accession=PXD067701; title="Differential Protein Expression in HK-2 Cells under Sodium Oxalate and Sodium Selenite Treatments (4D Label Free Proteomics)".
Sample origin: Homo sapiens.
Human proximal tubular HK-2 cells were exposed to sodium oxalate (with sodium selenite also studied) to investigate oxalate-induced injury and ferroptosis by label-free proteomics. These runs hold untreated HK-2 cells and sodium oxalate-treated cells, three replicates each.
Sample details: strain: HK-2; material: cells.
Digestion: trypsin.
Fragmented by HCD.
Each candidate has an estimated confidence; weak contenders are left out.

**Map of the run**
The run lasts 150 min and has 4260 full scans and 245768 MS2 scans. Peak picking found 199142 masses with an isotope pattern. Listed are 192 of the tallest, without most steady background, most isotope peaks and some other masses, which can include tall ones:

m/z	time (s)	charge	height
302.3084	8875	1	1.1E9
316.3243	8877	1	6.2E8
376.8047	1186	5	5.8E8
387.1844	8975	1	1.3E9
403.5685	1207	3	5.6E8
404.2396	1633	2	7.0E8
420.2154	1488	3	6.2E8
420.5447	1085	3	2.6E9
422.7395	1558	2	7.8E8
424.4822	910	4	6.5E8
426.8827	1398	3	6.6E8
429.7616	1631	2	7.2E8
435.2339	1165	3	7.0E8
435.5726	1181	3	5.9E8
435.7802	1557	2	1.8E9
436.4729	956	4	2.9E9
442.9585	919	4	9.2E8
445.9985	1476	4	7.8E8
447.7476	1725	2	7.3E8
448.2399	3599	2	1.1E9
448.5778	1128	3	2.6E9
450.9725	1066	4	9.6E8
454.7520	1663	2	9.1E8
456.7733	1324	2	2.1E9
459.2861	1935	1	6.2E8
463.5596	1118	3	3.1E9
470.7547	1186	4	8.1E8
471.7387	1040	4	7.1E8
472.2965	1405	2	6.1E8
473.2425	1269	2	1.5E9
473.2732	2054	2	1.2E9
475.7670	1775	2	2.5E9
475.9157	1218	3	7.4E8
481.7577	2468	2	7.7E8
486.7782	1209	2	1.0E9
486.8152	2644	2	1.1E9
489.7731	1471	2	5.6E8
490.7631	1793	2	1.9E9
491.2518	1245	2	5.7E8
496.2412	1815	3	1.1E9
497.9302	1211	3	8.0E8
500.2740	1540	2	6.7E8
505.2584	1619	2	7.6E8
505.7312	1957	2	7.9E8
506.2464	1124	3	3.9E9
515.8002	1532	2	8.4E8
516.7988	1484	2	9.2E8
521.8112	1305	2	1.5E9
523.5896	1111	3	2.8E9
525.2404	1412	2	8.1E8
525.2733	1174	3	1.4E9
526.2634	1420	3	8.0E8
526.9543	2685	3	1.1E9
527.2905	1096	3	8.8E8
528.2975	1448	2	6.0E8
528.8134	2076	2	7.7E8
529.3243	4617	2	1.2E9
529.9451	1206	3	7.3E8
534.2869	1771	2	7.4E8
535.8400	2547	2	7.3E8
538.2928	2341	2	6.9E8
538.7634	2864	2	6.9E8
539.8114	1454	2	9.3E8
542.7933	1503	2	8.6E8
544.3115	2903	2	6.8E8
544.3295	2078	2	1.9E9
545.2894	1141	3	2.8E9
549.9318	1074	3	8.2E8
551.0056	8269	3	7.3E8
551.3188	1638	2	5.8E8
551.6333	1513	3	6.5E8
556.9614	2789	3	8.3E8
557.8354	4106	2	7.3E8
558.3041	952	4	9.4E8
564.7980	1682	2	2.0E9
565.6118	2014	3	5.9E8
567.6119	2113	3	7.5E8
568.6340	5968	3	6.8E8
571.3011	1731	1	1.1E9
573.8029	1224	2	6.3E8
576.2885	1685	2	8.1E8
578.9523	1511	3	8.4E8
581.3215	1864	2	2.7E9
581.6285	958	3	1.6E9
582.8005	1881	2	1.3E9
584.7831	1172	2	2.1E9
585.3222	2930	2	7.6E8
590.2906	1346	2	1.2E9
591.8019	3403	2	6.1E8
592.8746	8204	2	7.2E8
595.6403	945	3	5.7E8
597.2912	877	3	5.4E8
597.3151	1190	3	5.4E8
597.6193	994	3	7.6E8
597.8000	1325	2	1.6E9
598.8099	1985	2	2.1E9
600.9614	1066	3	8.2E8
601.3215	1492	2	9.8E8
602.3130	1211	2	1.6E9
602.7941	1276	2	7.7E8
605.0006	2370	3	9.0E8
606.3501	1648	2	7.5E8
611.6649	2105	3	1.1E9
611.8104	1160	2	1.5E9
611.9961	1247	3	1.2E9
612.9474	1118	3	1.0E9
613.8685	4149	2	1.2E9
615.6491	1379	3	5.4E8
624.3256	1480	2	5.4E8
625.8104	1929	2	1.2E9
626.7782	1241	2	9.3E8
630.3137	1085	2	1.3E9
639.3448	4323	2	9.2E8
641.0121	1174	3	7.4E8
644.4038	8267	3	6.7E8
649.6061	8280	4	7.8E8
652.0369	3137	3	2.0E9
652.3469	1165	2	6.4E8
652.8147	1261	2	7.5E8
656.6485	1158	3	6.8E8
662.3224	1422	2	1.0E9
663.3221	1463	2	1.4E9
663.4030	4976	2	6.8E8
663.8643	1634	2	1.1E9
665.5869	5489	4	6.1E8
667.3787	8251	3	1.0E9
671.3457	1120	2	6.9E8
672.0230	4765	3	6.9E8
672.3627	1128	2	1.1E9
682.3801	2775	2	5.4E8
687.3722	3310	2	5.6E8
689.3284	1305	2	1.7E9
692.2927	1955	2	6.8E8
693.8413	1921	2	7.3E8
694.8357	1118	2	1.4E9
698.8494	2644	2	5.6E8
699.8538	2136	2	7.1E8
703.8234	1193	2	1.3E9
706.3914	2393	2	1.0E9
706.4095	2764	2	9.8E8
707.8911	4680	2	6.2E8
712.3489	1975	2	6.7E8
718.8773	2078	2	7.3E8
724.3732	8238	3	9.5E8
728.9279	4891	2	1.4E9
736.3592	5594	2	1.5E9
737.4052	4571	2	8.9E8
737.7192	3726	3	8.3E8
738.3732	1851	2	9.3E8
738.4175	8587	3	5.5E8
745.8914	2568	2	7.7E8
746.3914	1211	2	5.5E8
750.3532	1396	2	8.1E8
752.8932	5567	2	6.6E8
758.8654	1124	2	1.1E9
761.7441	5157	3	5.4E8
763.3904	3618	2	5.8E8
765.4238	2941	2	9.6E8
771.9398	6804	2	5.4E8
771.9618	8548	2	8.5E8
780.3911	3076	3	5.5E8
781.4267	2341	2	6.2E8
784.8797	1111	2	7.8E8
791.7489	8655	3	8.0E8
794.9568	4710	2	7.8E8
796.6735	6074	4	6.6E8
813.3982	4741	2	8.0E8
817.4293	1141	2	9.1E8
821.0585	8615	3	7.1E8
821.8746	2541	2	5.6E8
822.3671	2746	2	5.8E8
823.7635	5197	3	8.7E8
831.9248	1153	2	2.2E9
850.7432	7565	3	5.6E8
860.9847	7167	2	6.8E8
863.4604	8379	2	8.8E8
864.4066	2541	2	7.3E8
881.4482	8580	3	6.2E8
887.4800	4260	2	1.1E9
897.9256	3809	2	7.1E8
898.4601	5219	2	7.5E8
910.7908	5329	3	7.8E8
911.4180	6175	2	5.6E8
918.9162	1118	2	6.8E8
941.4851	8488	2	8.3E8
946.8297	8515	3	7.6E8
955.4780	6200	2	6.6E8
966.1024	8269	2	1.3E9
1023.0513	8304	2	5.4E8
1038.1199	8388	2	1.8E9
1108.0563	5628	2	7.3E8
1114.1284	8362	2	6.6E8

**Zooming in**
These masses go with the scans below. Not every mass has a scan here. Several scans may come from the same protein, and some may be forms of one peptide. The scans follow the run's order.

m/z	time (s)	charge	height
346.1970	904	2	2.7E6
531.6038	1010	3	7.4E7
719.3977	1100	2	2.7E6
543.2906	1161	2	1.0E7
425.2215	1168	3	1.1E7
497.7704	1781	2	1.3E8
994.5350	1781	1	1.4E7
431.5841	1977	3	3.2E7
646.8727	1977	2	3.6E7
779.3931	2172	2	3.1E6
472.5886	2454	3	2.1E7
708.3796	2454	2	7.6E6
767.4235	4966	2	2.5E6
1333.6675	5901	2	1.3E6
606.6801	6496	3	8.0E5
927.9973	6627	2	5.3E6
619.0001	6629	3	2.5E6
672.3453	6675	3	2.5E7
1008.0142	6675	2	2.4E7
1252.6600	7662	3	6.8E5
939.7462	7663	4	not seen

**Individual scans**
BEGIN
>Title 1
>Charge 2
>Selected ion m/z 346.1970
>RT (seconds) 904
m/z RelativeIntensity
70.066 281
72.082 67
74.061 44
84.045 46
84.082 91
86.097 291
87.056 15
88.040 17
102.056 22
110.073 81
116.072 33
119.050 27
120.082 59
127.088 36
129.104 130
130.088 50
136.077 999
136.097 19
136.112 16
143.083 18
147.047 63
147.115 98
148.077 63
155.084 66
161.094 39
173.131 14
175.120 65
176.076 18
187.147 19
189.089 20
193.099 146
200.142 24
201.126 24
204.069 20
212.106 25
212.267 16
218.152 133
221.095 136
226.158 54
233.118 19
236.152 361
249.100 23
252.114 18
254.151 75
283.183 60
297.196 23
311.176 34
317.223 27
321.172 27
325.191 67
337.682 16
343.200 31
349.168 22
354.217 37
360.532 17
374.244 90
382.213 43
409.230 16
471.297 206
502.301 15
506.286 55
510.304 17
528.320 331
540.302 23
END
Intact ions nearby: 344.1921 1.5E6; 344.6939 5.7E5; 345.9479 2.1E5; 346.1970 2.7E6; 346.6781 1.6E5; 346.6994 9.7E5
Match: YGPGVAK - 0.99
From: Filamin-A (FLNA, P21333)
Assignments: 70.066 is P immonium, 72.082 is V immonium, 84.082 is K-NH3 immonium, 127.088 is internal GP-CO, 129.104 is y1-H2O, 130.088 is y1-NH3, 136.077 is Y immonium, 147.115 is y1, 155.084 is internal GP, 193.099 is a2, 200.142 is y2-H2O, 201.126 is y2-NH3, 212.106 is internal GPG, 218.152 is y2, 221.095 is b2, 236.152 is y5²⁺, 254.151 is internal PGV, 311.176 is internal GPGV, 317.223 is y3, 325.191 is internal PGVA, 337.682 is precursor-NH3²⁺, 374.244 is y4, 471.297 is y5, 528.320 is y6

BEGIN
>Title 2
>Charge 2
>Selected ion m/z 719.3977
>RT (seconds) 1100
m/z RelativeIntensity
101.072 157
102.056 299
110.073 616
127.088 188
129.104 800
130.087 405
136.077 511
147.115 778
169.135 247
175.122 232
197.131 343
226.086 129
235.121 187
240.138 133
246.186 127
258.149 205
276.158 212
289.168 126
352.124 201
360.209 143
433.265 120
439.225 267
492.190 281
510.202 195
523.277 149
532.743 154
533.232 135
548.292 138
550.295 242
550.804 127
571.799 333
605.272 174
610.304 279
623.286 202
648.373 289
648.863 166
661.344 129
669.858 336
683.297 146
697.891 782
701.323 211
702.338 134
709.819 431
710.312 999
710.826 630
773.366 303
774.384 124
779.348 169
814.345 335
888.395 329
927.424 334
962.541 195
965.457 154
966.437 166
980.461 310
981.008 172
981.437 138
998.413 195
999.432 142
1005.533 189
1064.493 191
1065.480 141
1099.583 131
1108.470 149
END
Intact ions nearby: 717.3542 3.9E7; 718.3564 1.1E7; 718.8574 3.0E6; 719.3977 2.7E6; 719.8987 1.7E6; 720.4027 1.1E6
Match: VPVHDVTDASK[Carbamyl]VK - 0.85; or something unlisted - 0.15
From: Filamin-A (FLNA, P21333)
Assignments: 110.073 is H immonium, 129.104 is y1-H2O, 130.087 is y1-NH3, 147.115 is y1, 169.135 is a2, 197.131 is b2, 246.186 is y2, 433.265 is b4, 548.292 is b5, 571.799 is y10²⁺, 661.344 is y12-NH3²⁺, 669.858 is y12²⁺, 1005.533 is y9

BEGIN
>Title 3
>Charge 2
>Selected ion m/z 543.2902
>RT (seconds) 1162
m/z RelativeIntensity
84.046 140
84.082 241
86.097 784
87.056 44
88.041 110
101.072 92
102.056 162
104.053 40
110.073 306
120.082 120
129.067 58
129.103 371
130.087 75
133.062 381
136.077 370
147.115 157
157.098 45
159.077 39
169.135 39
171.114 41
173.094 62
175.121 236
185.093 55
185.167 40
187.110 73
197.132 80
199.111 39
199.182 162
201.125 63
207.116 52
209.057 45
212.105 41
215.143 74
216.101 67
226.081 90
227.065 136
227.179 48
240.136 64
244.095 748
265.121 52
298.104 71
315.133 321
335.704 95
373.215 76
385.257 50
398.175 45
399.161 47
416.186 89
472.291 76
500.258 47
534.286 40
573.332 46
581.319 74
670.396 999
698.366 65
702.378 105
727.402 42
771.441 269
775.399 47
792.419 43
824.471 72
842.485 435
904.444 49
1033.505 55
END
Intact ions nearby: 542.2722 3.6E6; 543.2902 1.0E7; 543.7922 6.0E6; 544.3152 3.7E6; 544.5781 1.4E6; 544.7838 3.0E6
Match: DQATPTSPIR - 0.99
From: Filamin-A (FLNA, P21333)
Assignments: 84.046 is Q-NH3 immonium, 86.097 is L/I immonium, 88.041 is a1, 101.072 is Q immonium, 157.098 is internal SP-CO, 171.114 is internal TP-CO, 173.094 is internal AT, 175.121 is y1, 185.093 is internal SP, 199.111 is internal TP, 216.101 is a2, 226.081 is b2-H2O, 227.065 is b2-NH3, 244.095 is b2, 298.104 is b3-NH3, 315.133 is b3, 335.704 is y6²⁺, 385.257 is y3, 398.175 is b4-H2O, 399.161 is b4-NH3, 416.186 is b4, 472.291 is y4, 534.286 is precursor-H2O²⁺, 573.332 is y5, 670.396 is y6, 771.441 is y7, 824.471 is y8-H2O, 842.485 is y8

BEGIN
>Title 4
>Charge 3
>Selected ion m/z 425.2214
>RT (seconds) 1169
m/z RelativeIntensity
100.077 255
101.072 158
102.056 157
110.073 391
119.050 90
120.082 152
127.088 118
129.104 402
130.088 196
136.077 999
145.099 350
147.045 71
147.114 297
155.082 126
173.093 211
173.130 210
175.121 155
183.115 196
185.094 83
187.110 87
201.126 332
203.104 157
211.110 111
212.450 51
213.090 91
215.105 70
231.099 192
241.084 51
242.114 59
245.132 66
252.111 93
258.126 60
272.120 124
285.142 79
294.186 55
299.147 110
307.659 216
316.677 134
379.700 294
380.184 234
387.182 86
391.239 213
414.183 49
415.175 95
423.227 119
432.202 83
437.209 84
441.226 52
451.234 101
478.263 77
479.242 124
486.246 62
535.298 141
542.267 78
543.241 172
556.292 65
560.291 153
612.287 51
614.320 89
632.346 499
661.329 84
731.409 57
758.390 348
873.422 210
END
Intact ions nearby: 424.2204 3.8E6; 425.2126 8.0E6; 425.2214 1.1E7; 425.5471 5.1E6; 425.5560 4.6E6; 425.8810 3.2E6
Match: YGGHQVPGSPFK - 0.99
From: Filamin-A (FLNA, P21333)
Assignments: 101.072 is Q immonium, 110.073 is H immonium, 120.082 is F immonium, 129.104 is y1-H2O, 130.088 is y1-NH3, 136.077 is Y immonium, 147.114 is y1, 242.114 is internal PGS, 252.111 is internal GGH, 272.120 is b5²⁺, 294.186 is y2, 316.677 is y6²⁺, 387.182 is a4, 391.239 is y3, 415.175 is b4, 478.263 is y4, 535.298 is y5, 543.241 is b5, 614.320 is y6-H2O, 632.346 is y6, 731.409 is y7

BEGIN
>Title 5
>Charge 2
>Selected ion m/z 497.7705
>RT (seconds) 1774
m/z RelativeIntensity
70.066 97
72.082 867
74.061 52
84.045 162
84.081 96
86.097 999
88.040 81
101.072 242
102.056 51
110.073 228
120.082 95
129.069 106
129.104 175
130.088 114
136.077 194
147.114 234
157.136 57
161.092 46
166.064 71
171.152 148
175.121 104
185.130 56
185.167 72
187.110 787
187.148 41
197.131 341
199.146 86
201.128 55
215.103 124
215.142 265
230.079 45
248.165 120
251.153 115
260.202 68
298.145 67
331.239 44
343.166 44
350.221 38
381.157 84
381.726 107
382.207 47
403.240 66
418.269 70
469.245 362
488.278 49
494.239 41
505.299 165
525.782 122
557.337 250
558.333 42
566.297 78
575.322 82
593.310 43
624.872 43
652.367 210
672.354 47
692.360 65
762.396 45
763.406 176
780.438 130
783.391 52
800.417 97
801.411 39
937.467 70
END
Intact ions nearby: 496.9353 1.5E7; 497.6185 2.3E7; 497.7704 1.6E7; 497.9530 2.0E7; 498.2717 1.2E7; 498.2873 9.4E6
Match: DVQFSGLTK - 0.99
From: Filamin-A (FLNA, P21333)
Assignments: 72.082 is V immonium, 74.061 is T immonium, 84.045 is Q-NH3 immonium, 84.081 is K-NH3 immonium, 86.097 is L/I immonium, 88.040 is a1, 101.072 is Q immonium, 120.082 is F immonium, 129.104 is y1-H2O, 130.088 is y1-NH3, 147.114 is y1, 187.110 is a2, 197.131 is internal LT-H2O, 201.128 is y4-NH3²⁺, 215.103 is b2, 215.142 is internal LT, 248.165 is y2, 343.166 is b3, 382.207 is y7-NH3²⁺, 418.269 is y4, 488.278 is y5-NH3, 505.299 is y5, 652.367 is y6, 763.406 is y7-NH3, 780.438 is y7

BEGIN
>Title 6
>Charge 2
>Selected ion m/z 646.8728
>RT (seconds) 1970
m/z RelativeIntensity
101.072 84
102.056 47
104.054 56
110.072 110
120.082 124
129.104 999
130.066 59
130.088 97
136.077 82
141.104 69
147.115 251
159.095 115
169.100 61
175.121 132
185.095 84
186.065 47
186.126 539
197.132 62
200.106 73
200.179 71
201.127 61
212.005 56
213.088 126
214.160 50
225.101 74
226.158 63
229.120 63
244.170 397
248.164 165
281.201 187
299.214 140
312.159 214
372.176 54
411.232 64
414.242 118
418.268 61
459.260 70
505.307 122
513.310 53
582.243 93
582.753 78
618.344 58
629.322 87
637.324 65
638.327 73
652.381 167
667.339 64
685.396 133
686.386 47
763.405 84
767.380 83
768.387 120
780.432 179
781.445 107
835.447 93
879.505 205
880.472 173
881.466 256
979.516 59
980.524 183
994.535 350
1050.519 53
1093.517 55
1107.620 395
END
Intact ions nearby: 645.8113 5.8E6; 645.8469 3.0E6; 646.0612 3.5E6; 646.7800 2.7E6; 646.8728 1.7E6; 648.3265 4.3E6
Against scan 5, this peptide measures about 298.20 Da heavier. Recurring here: that scan's y1, y2, y4, y5, y6 and y7. Shifted by that mass: scan 5's b2 to 513.310 (b5 here).
Match: GKLDVQFSGLTK - 0.99
From: Filamin-A (FLNA, P21333)
Assignments: 101.072 is Q immonium, 120.082 is F immonium, 129.104 is y1-H2O, 130.088 is y1-NH3, 147.115 is y1, 169.100 is b2-NH3, 186.126 is b2, 248.164 is y2, 281.201 is b3-H2O, 299.214 is b3, 414.242 is b4, 418.268 is y4, 505.307 is y5, 513.310 is b5, 652.381 is y6, 763.405 is y7-NH3, 780.432 is y7, 879.505 is y8, 994.535 is y9, 1107.620 is y10

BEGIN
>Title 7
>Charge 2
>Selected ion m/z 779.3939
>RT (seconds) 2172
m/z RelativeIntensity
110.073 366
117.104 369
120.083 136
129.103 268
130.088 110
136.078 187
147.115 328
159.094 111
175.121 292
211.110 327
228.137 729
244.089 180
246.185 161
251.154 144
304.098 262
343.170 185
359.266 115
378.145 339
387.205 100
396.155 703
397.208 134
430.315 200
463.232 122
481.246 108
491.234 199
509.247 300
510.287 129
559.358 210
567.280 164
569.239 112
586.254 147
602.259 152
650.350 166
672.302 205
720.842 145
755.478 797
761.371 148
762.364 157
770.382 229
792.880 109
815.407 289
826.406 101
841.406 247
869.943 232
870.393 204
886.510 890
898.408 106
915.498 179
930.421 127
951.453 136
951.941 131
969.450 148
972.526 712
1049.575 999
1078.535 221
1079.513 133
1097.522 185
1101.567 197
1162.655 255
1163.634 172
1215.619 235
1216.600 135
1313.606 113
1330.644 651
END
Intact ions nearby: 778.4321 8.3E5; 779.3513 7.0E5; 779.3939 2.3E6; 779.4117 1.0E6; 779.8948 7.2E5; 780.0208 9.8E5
Match: VQDNEGC[Carbamidomethyl]PVEALVK - 0.99
From: Filamin-A (FLNA, P21333)
Assignments: 129.103 is y1-H2O, 130.088 is y1-NH3, 147.115 is y1, 211.110 is b2-NH3, 228.137 is b2, 246.185 is y2, 343.170 is b3, 359.266 is y3, 430.315 is y4, 559.358 is y5, 586.254 is b5, 720.842 is y13-H2O²⁺, 755.478 is y7, 770.382 is precursor-H2O²⁺, 915.498 is y8, 972.526 is y9, 1101.567 is y10, 1215.619 is y11, 1313.606 is y12-NH3, 1330.644 is y12

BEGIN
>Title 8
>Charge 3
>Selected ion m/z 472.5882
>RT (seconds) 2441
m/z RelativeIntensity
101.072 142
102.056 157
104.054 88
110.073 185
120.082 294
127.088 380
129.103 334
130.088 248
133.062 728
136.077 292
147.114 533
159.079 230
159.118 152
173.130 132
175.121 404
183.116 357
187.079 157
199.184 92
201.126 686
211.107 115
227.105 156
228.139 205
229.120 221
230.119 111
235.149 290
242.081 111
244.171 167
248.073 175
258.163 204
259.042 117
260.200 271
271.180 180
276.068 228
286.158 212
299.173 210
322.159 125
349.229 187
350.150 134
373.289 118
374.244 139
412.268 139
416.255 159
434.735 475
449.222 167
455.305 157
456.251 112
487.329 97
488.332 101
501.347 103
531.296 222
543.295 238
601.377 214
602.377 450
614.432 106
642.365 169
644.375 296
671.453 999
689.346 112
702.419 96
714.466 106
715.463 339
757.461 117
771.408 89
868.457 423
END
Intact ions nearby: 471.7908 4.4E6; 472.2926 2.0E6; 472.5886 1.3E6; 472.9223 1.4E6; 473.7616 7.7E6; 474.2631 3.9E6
Match: VWYVPEVTGTHK - 0.99
From: Filamin-A (FLNA, P21333)
Assignments: 102.056 is E immonium, 110.073 is H immonium, 129.103 is y1-H2O, 130.088 is y1-NH3, 136.077 is Y immonium, 147.114 is y1, 258.163 is a2, 286.158 is b2, 434.735 is y8²⁺, 449.222 is b3, 543.295 is y5, 642.365 is y6, 771.408 is y7, 868.457 is y8

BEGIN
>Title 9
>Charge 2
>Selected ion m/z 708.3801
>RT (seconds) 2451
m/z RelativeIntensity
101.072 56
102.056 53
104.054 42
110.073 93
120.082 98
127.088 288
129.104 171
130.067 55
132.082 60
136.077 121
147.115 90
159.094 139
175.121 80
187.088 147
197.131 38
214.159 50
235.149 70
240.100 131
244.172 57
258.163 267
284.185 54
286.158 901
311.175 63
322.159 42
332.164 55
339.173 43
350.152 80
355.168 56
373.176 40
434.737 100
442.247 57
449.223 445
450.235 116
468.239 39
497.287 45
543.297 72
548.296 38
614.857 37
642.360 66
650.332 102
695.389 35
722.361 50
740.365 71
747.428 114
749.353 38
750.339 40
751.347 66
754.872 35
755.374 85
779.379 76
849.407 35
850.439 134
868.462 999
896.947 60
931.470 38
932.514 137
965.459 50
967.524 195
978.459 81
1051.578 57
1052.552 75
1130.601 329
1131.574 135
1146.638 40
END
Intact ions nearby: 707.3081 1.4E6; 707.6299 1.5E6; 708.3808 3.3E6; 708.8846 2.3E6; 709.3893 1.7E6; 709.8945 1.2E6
Same neutral mass as scan 8, in a different charge state and at about the same time. Recurring here: scan 8's b2, b3, y1, y5, y6, y8 and y8²⁺.
Match: VWYVPEVTGTHK - 0.99
From: Filamin-A (FLNA, P21333)
Assignments: 102.056 is E immonium, 110.073 is H immonium, 129.104 is y1-H2O, 136.077 is Y immonium, 147.115 is y1, 159.094 is W immonium, 197.131 is internal VP, 258.163 is a2, 286.158 is b2, 322.159 is internal WY-CO, 350.152 is internal WY, 434.737 is y8²⁺, 442.247 is y4, 449.223 is b3, 543.297 is y5, 548.296 is b4, 642.360 is y6, 650.332 is y11-NH3²⁺, 850.439 is y8-H2O, 868.462 is y8, 967.524 is y9, 1130.601 is y10

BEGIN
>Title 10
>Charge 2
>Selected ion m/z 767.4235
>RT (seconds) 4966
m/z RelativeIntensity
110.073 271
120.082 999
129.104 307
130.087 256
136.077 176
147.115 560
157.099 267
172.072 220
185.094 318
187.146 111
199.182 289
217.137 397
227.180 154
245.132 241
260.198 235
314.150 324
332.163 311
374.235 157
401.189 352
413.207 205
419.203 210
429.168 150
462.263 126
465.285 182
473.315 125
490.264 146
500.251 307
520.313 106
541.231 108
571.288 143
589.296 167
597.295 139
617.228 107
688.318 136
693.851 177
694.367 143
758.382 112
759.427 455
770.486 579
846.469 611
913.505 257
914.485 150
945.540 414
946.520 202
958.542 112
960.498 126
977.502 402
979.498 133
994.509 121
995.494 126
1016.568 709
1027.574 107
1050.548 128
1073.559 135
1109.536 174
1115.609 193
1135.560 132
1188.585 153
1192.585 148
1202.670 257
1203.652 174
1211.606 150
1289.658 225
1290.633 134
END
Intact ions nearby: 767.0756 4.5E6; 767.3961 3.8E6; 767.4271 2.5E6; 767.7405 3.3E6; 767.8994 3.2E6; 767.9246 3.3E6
Match: SPFSVAVSPSLDLSK - 0.98
From: Filamin-A (FLNA, P21333)
Assignments: 120.082 is F immonium, 129.104 is y1-H2O, 130.087 is y1-NH3, 147.115 is y1, 157.099 is a2, 185.094 is b2, 217.137 is internal PF-CO, 245.132 is internal PF, 314.150 is b3-H2O, 332.163 is b3, 401.189 is b4-H2O, 413.207 is internal PSLD, 419.203 is b4, 462.263 is y4, 500.251 is b5-H2O, 571.288 is b6-H2O, 589.296 is b6, 759.427 is y7, 846.469 is y8, 945.540 is y9, 1016.568 is y10, 1115.609 is y11, 1202.670 is y12

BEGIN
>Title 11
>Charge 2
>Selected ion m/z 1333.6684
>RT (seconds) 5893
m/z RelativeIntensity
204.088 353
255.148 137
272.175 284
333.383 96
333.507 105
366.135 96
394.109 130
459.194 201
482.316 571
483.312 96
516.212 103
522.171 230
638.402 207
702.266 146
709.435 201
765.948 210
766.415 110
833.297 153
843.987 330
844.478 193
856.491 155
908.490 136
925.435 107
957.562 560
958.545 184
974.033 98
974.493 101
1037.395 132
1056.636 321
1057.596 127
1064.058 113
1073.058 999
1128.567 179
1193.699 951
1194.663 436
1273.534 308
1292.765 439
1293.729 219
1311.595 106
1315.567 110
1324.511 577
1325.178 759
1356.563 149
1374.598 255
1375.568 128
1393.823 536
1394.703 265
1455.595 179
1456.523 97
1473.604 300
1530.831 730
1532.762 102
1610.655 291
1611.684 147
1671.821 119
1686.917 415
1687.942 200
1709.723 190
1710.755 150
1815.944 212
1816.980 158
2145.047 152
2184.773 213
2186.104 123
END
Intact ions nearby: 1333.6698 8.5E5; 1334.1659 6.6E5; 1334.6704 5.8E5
Match: C[Carbamidomethyl]SYQ[Ammonia-loss]PTMEGVHTVHVTFAGVPIPR - 0.55; or something unlisted - 0.45
From: Filamin-A (FLNA, P21333), if the peptide is right
Assignments: 255.148 is y2-NH3, 272.175 is y2, 459.194 is internal PTME, 482.316 is y4, 516.212 is internal PTMEG, 522.171 is b4, 638.402 is y6, 702.266 is b6-H2O, 709.435 is y7, 833.297 is b7-H2O, 843.987 is y16²⁺, 856.491 is y8, 908.490 is y17²⁺, 957.562 is y9, 974.033 is y18²⁺, 1056.636 is y10, 1064.058 is y20-H2O²⁺, 1073.058 is y20²⁺, 1128.567 is y21²⁺, 1193.699 is y11, 1292.765 is y12, 1455.595 is b13-H2O, 1473.604 is b13, 1530.831 is y14, 1610.655 is b14, 1686.917 is y16, 1709.723 is b15

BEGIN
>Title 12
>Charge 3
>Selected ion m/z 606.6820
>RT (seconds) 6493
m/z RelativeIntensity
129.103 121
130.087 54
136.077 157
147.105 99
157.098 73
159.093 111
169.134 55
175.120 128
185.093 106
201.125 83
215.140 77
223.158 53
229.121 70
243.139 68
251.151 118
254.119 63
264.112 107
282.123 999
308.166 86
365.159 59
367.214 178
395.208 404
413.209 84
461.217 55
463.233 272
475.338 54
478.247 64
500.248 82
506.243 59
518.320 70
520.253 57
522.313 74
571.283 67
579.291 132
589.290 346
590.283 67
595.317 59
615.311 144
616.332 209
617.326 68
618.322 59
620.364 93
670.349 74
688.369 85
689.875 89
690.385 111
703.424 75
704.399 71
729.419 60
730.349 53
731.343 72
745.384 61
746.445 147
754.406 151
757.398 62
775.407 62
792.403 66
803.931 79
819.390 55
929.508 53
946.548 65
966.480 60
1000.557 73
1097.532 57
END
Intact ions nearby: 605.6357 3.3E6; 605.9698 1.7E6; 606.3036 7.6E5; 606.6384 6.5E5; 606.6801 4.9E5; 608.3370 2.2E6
Match: SPFSVAVSPSLDLSK[Carbamyl]IK - 0.40; or something unlisted - 0.60
From: Filamin-A (FLNA, P21333), if the peptide is right
Assignments: 129.103 is y1-H2O, 130.087 is y1-NH3, 157.098 is a2, 185.093 is b2, 251.151 is y4-NH3²⁺, 500.248 is b5-H2O, 518.320 is y4, 522.313 is y9²⁺, 571.283 is b6-H2O, 589.290 is b6, 670.349 is b7-H2O, 688.369 is b7, 729.419 is y6-NH3, 746.445 is y6, 757.398 is b8-H2O, 775.407 is b8, 946.548 is y8

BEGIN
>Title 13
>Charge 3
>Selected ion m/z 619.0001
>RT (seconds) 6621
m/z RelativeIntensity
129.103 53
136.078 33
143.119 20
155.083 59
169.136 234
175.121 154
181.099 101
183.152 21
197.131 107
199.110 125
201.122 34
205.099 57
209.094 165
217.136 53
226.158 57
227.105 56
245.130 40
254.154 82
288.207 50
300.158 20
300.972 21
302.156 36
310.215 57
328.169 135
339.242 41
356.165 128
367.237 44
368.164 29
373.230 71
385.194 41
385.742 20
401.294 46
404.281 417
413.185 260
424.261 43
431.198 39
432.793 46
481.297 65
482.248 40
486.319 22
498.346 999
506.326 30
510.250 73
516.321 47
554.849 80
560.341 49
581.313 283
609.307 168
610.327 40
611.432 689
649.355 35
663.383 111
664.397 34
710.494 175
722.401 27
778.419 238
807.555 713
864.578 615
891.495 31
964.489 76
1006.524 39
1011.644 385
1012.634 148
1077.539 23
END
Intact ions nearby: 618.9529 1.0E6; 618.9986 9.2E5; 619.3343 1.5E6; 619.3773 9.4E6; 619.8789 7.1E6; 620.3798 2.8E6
Match: APGVVGPAEADIDFDIIR - 0.90
From: Filamin-A (FLNA, P21333)
Assignments: 175.121 is y1, 288.207 is y2, 401.294 is y3, 424.261 is b5, 516.321 is y4, 649.355 is b8, 663.383 is y5, 778.419 is b9, 891.495 is y7, 964.489 is b11, 1006.524 is y8, 1077.539 is b12

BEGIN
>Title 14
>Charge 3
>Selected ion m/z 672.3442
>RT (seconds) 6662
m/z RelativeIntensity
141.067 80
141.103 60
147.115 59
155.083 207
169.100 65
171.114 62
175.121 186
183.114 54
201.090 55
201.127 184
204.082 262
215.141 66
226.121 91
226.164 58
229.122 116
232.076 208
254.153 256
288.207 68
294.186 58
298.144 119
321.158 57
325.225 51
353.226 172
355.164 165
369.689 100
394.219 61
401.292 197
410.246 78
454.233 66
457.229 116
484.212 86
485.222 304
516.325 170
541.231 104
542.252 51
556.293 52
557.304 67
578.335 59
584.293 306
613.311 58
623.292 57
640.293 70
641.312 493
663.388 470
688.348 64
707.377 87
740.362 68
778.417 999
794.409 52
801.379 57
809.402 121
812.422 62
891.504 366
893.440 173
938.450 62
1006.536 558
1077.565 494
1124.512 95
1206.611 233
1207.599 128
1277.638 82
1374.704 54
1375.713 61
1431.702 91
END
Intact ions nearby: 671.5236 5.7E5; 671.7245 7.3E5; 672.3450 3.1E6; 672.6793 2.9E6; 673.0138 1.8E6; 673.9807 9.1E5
Relative to scan 13, this peptide measures about 160.03 Da heavier. The peaks in common include that scan's y1, y2, y3, y4, y5, y7 and y8. Moved by the same mass: scan 13's b5 to 584.293 (b6 here), b8 to 809.402 (b9 here), b9 to 938.450 (b10 here), b11 to 1124.512 (b12 here).
Match: C[Carbamidomethyl]APGVVGPAEADIDFDIIR - 0.99
From: Filamin-A (FLNA, P21333)
Assignments: 141.103 is internal AP-CO, 155.083 is internal PG, 169.100 is internal AP, 175.121 is y1, 201.090 is internal AE, 201.127 is internal DI-CO, 204.082 is a2, 226.121 is internal APG, 229.122 is internal DI, 232.076 is b2, 254.153 is internal PGV, 288.207 is y2, 298.144 is internal PAE, 355.164 is internal GPAE, 401.292 is y3, 410.246 is internal PGVVG, 457.229 is a5, 484.212 is internal PAEAD, 485.222 is b5, 516.325 is y4, 556.293 is a6, 584.293 is b6, 641.312 is b7, 663.388 is y5, 778.417 is y6, 809.402 is b9, 891.504 is y7, 938.450 is b10, 1006.536 is y8, 1077.565 is y9, 1124.512 is b12, 1206.611 is y10, 1277.638 is y11, 1374.704 is y12, 1375.713 is y12 iso1

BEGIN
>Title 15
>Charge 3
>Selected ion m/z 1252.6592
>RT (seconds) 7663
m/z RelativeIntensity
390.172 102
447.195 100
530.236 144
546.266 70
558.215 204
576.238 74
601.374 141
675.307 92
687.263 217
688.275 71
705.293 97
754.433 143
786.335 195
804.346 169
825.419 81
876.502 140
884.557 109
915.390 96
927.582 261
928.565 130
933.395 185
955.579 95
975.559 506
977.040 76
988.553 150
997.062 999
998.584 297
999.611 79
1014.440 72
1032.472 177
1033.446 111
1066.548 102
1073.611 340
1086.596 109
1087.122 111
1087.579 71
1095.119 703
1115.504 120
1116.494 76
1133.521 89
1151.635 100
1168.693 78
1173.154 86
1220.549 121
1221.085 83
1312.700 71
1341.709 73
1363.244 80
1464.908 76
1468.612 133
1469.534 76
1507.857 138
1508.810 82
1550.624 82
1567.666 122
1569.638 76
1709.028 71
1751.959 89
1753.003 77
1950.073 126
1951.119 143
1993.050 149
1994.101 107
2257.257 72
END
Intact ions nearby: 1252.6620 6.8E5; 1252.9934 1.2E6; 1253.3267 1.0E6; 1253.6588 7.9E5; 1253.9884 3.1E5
Match: EEGPYEVEVTYDGVPVPGSPFPLEAVAPTKPSK[Carbamyl]VK - 0.30; or something unlisted - 0.70
From: Filamin-A (FLNA, P21333), if the peptide is right
Assignments: 558.215 is b5-H2O, 576.238 is b5, 601.374 is y5, 687.263 is b6-H2O, 754.433 is y14²⁺, 786.335 is b7-H2O, 804.346 is b7, 876.502 is y16²⁺, 915.390 is b8-H2O, 933.395 is b8, 988.553 is y19-NH3²⁺, 997.062 is y19²⁺, 998.584 is y9, 1014.440 is b9-H2O, 1032.472 is b9, 1086.596 is y21-NH3²⁺, 1095.119 is y21²⁺, 1115.504 is b10-H2O, 1133.521 is b10, 1168.693 is y11, 1173.154 is y23²⁺, 1468.612 is b13, 1507.857 is y14, 1567.666 is b14

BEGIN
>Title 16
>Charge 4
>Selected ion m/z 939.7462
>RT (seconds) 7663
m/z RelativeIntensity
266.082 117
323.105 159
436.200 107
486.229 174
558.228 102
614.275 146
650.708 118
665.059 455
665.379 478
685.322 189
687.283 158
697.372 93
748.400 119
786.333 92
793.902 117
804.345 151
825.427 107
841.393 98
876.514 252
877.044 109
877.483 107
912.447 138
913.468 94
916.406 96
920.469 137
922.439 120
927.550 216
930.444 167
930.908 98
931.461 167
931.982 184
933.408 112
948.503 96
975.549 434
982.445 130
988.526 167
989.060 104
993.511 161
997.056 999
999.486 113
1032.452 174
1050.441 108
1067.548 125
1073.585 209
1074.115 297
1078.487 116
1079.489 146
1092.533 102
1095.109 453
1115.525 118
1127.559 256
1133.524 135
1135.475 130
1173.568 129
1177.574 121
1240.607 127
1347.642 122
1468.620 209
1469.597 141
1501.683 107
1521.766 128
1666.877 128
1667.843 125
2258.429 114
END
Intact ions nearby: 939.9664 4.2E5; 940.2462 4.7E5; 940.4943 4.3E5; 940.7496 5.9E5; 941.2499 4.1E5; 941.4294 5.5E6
Match: EEGPYEVEVTYDGVPVPGSPFPLEAVAPTKPSK[Carbamyl]VK - 0.15; or EEGPYEVEVTYDGVPVPGSPFPLEAVAPTK[Carbamyl]PSKVK - 0.15; or EEGPYEVEVTYDGVPVPGSPFPLEAVAPTKPSKVK[Carbamyl] - 0.05; or something unlisted - 0.65
From: Filamin-A (FLNA, P21333), if the peptide is right
Assignments for the first candidate: 558.228 is b5-H2O, 786.333 is b7-H2O, 804.345 is b7, 876.514 is y16²⁺, 927.550 is y8, 997.056 is y19²⁺, 1032.452 is b9, 1095.109 is y21²⁺, 1468.620 is b13

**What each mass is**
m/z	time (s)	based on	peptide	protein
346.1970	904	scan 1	YGPGVAK	FLNA
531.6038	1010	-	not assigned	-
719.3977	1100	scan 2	VPVHDVTDASK[Carbamyl]VK	FLNA
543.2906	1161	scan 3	DQATPTSPIR	FLNA
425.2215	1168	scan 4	YGGHQVPGSPFK	FLNA
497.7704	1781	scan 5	DVQFSGLTK	FLNA
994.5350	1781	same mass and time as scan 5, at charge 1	DVQFSGLTK	FLNA
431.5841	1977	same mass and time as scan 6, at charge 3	GKLDVQFSGLTK	FLNA
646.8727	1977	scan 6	GKLDVQFSGLTK	FLNA
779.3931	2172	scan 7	VQDNEGC[Carbamidomethyl]PVEALVK	FLNA
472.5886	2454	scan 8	VWYVPEVTGTHK	FLNA
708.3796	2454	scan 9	VWYVPEVTGTHK	FLNA
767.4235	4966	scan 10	SPFSVAVSPSLDLSK	FLNA
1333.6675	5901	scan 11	C[Carbamidomethyl]SYQ[Ammonia-loss]PTMEGVHTVHVTFAGVPIPR (uncertain)	FLNA, if the peptide is right
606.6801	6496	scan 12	SPFSVAVSPSLDLSK[Carbamyl]IK (only a guess)	FLNA, if the peptide is right
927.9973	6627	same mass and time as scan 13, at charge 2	APGVVGPAEADIDFDIIR	FLNA
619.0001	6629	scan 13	APGVVGPAEADIDFDIIR	FLNA
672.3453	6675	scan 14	C[Carbamidomethyl]APGVVGPAEADIDFDIIR	FLNA
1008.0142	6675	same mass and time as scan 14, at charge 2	C[Carbamidomethyl]APGVVGPAEADIDFDIIR	FLNA
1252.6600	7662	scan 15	EEGPYEVEVTYDGVPVPGSPFPLEAVAPTKPSK[Carbamyl]VK (only a guess)	FLNA, if the peptide is right
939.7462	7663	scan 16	EEGPYEVEVTYDGVPVPGSPFPLEAVAPTKPSK[Carbamyl]VK (only a guess)	FLNA, if the peptide is right

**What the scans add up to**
- Scans 1, 2, 3, 4, 5, 6, 7, 8, 9, 10, 13 and 14: 11 peptides of Filamin-A (FLNA, P21333). These scans cover residues 344-355, 711-724, 775-781, 810-828, 854-863, 905-916, 959-973 and 1428-1452 of its 2647 residues. Scans 11, 12, 15 and 16 may belong here too.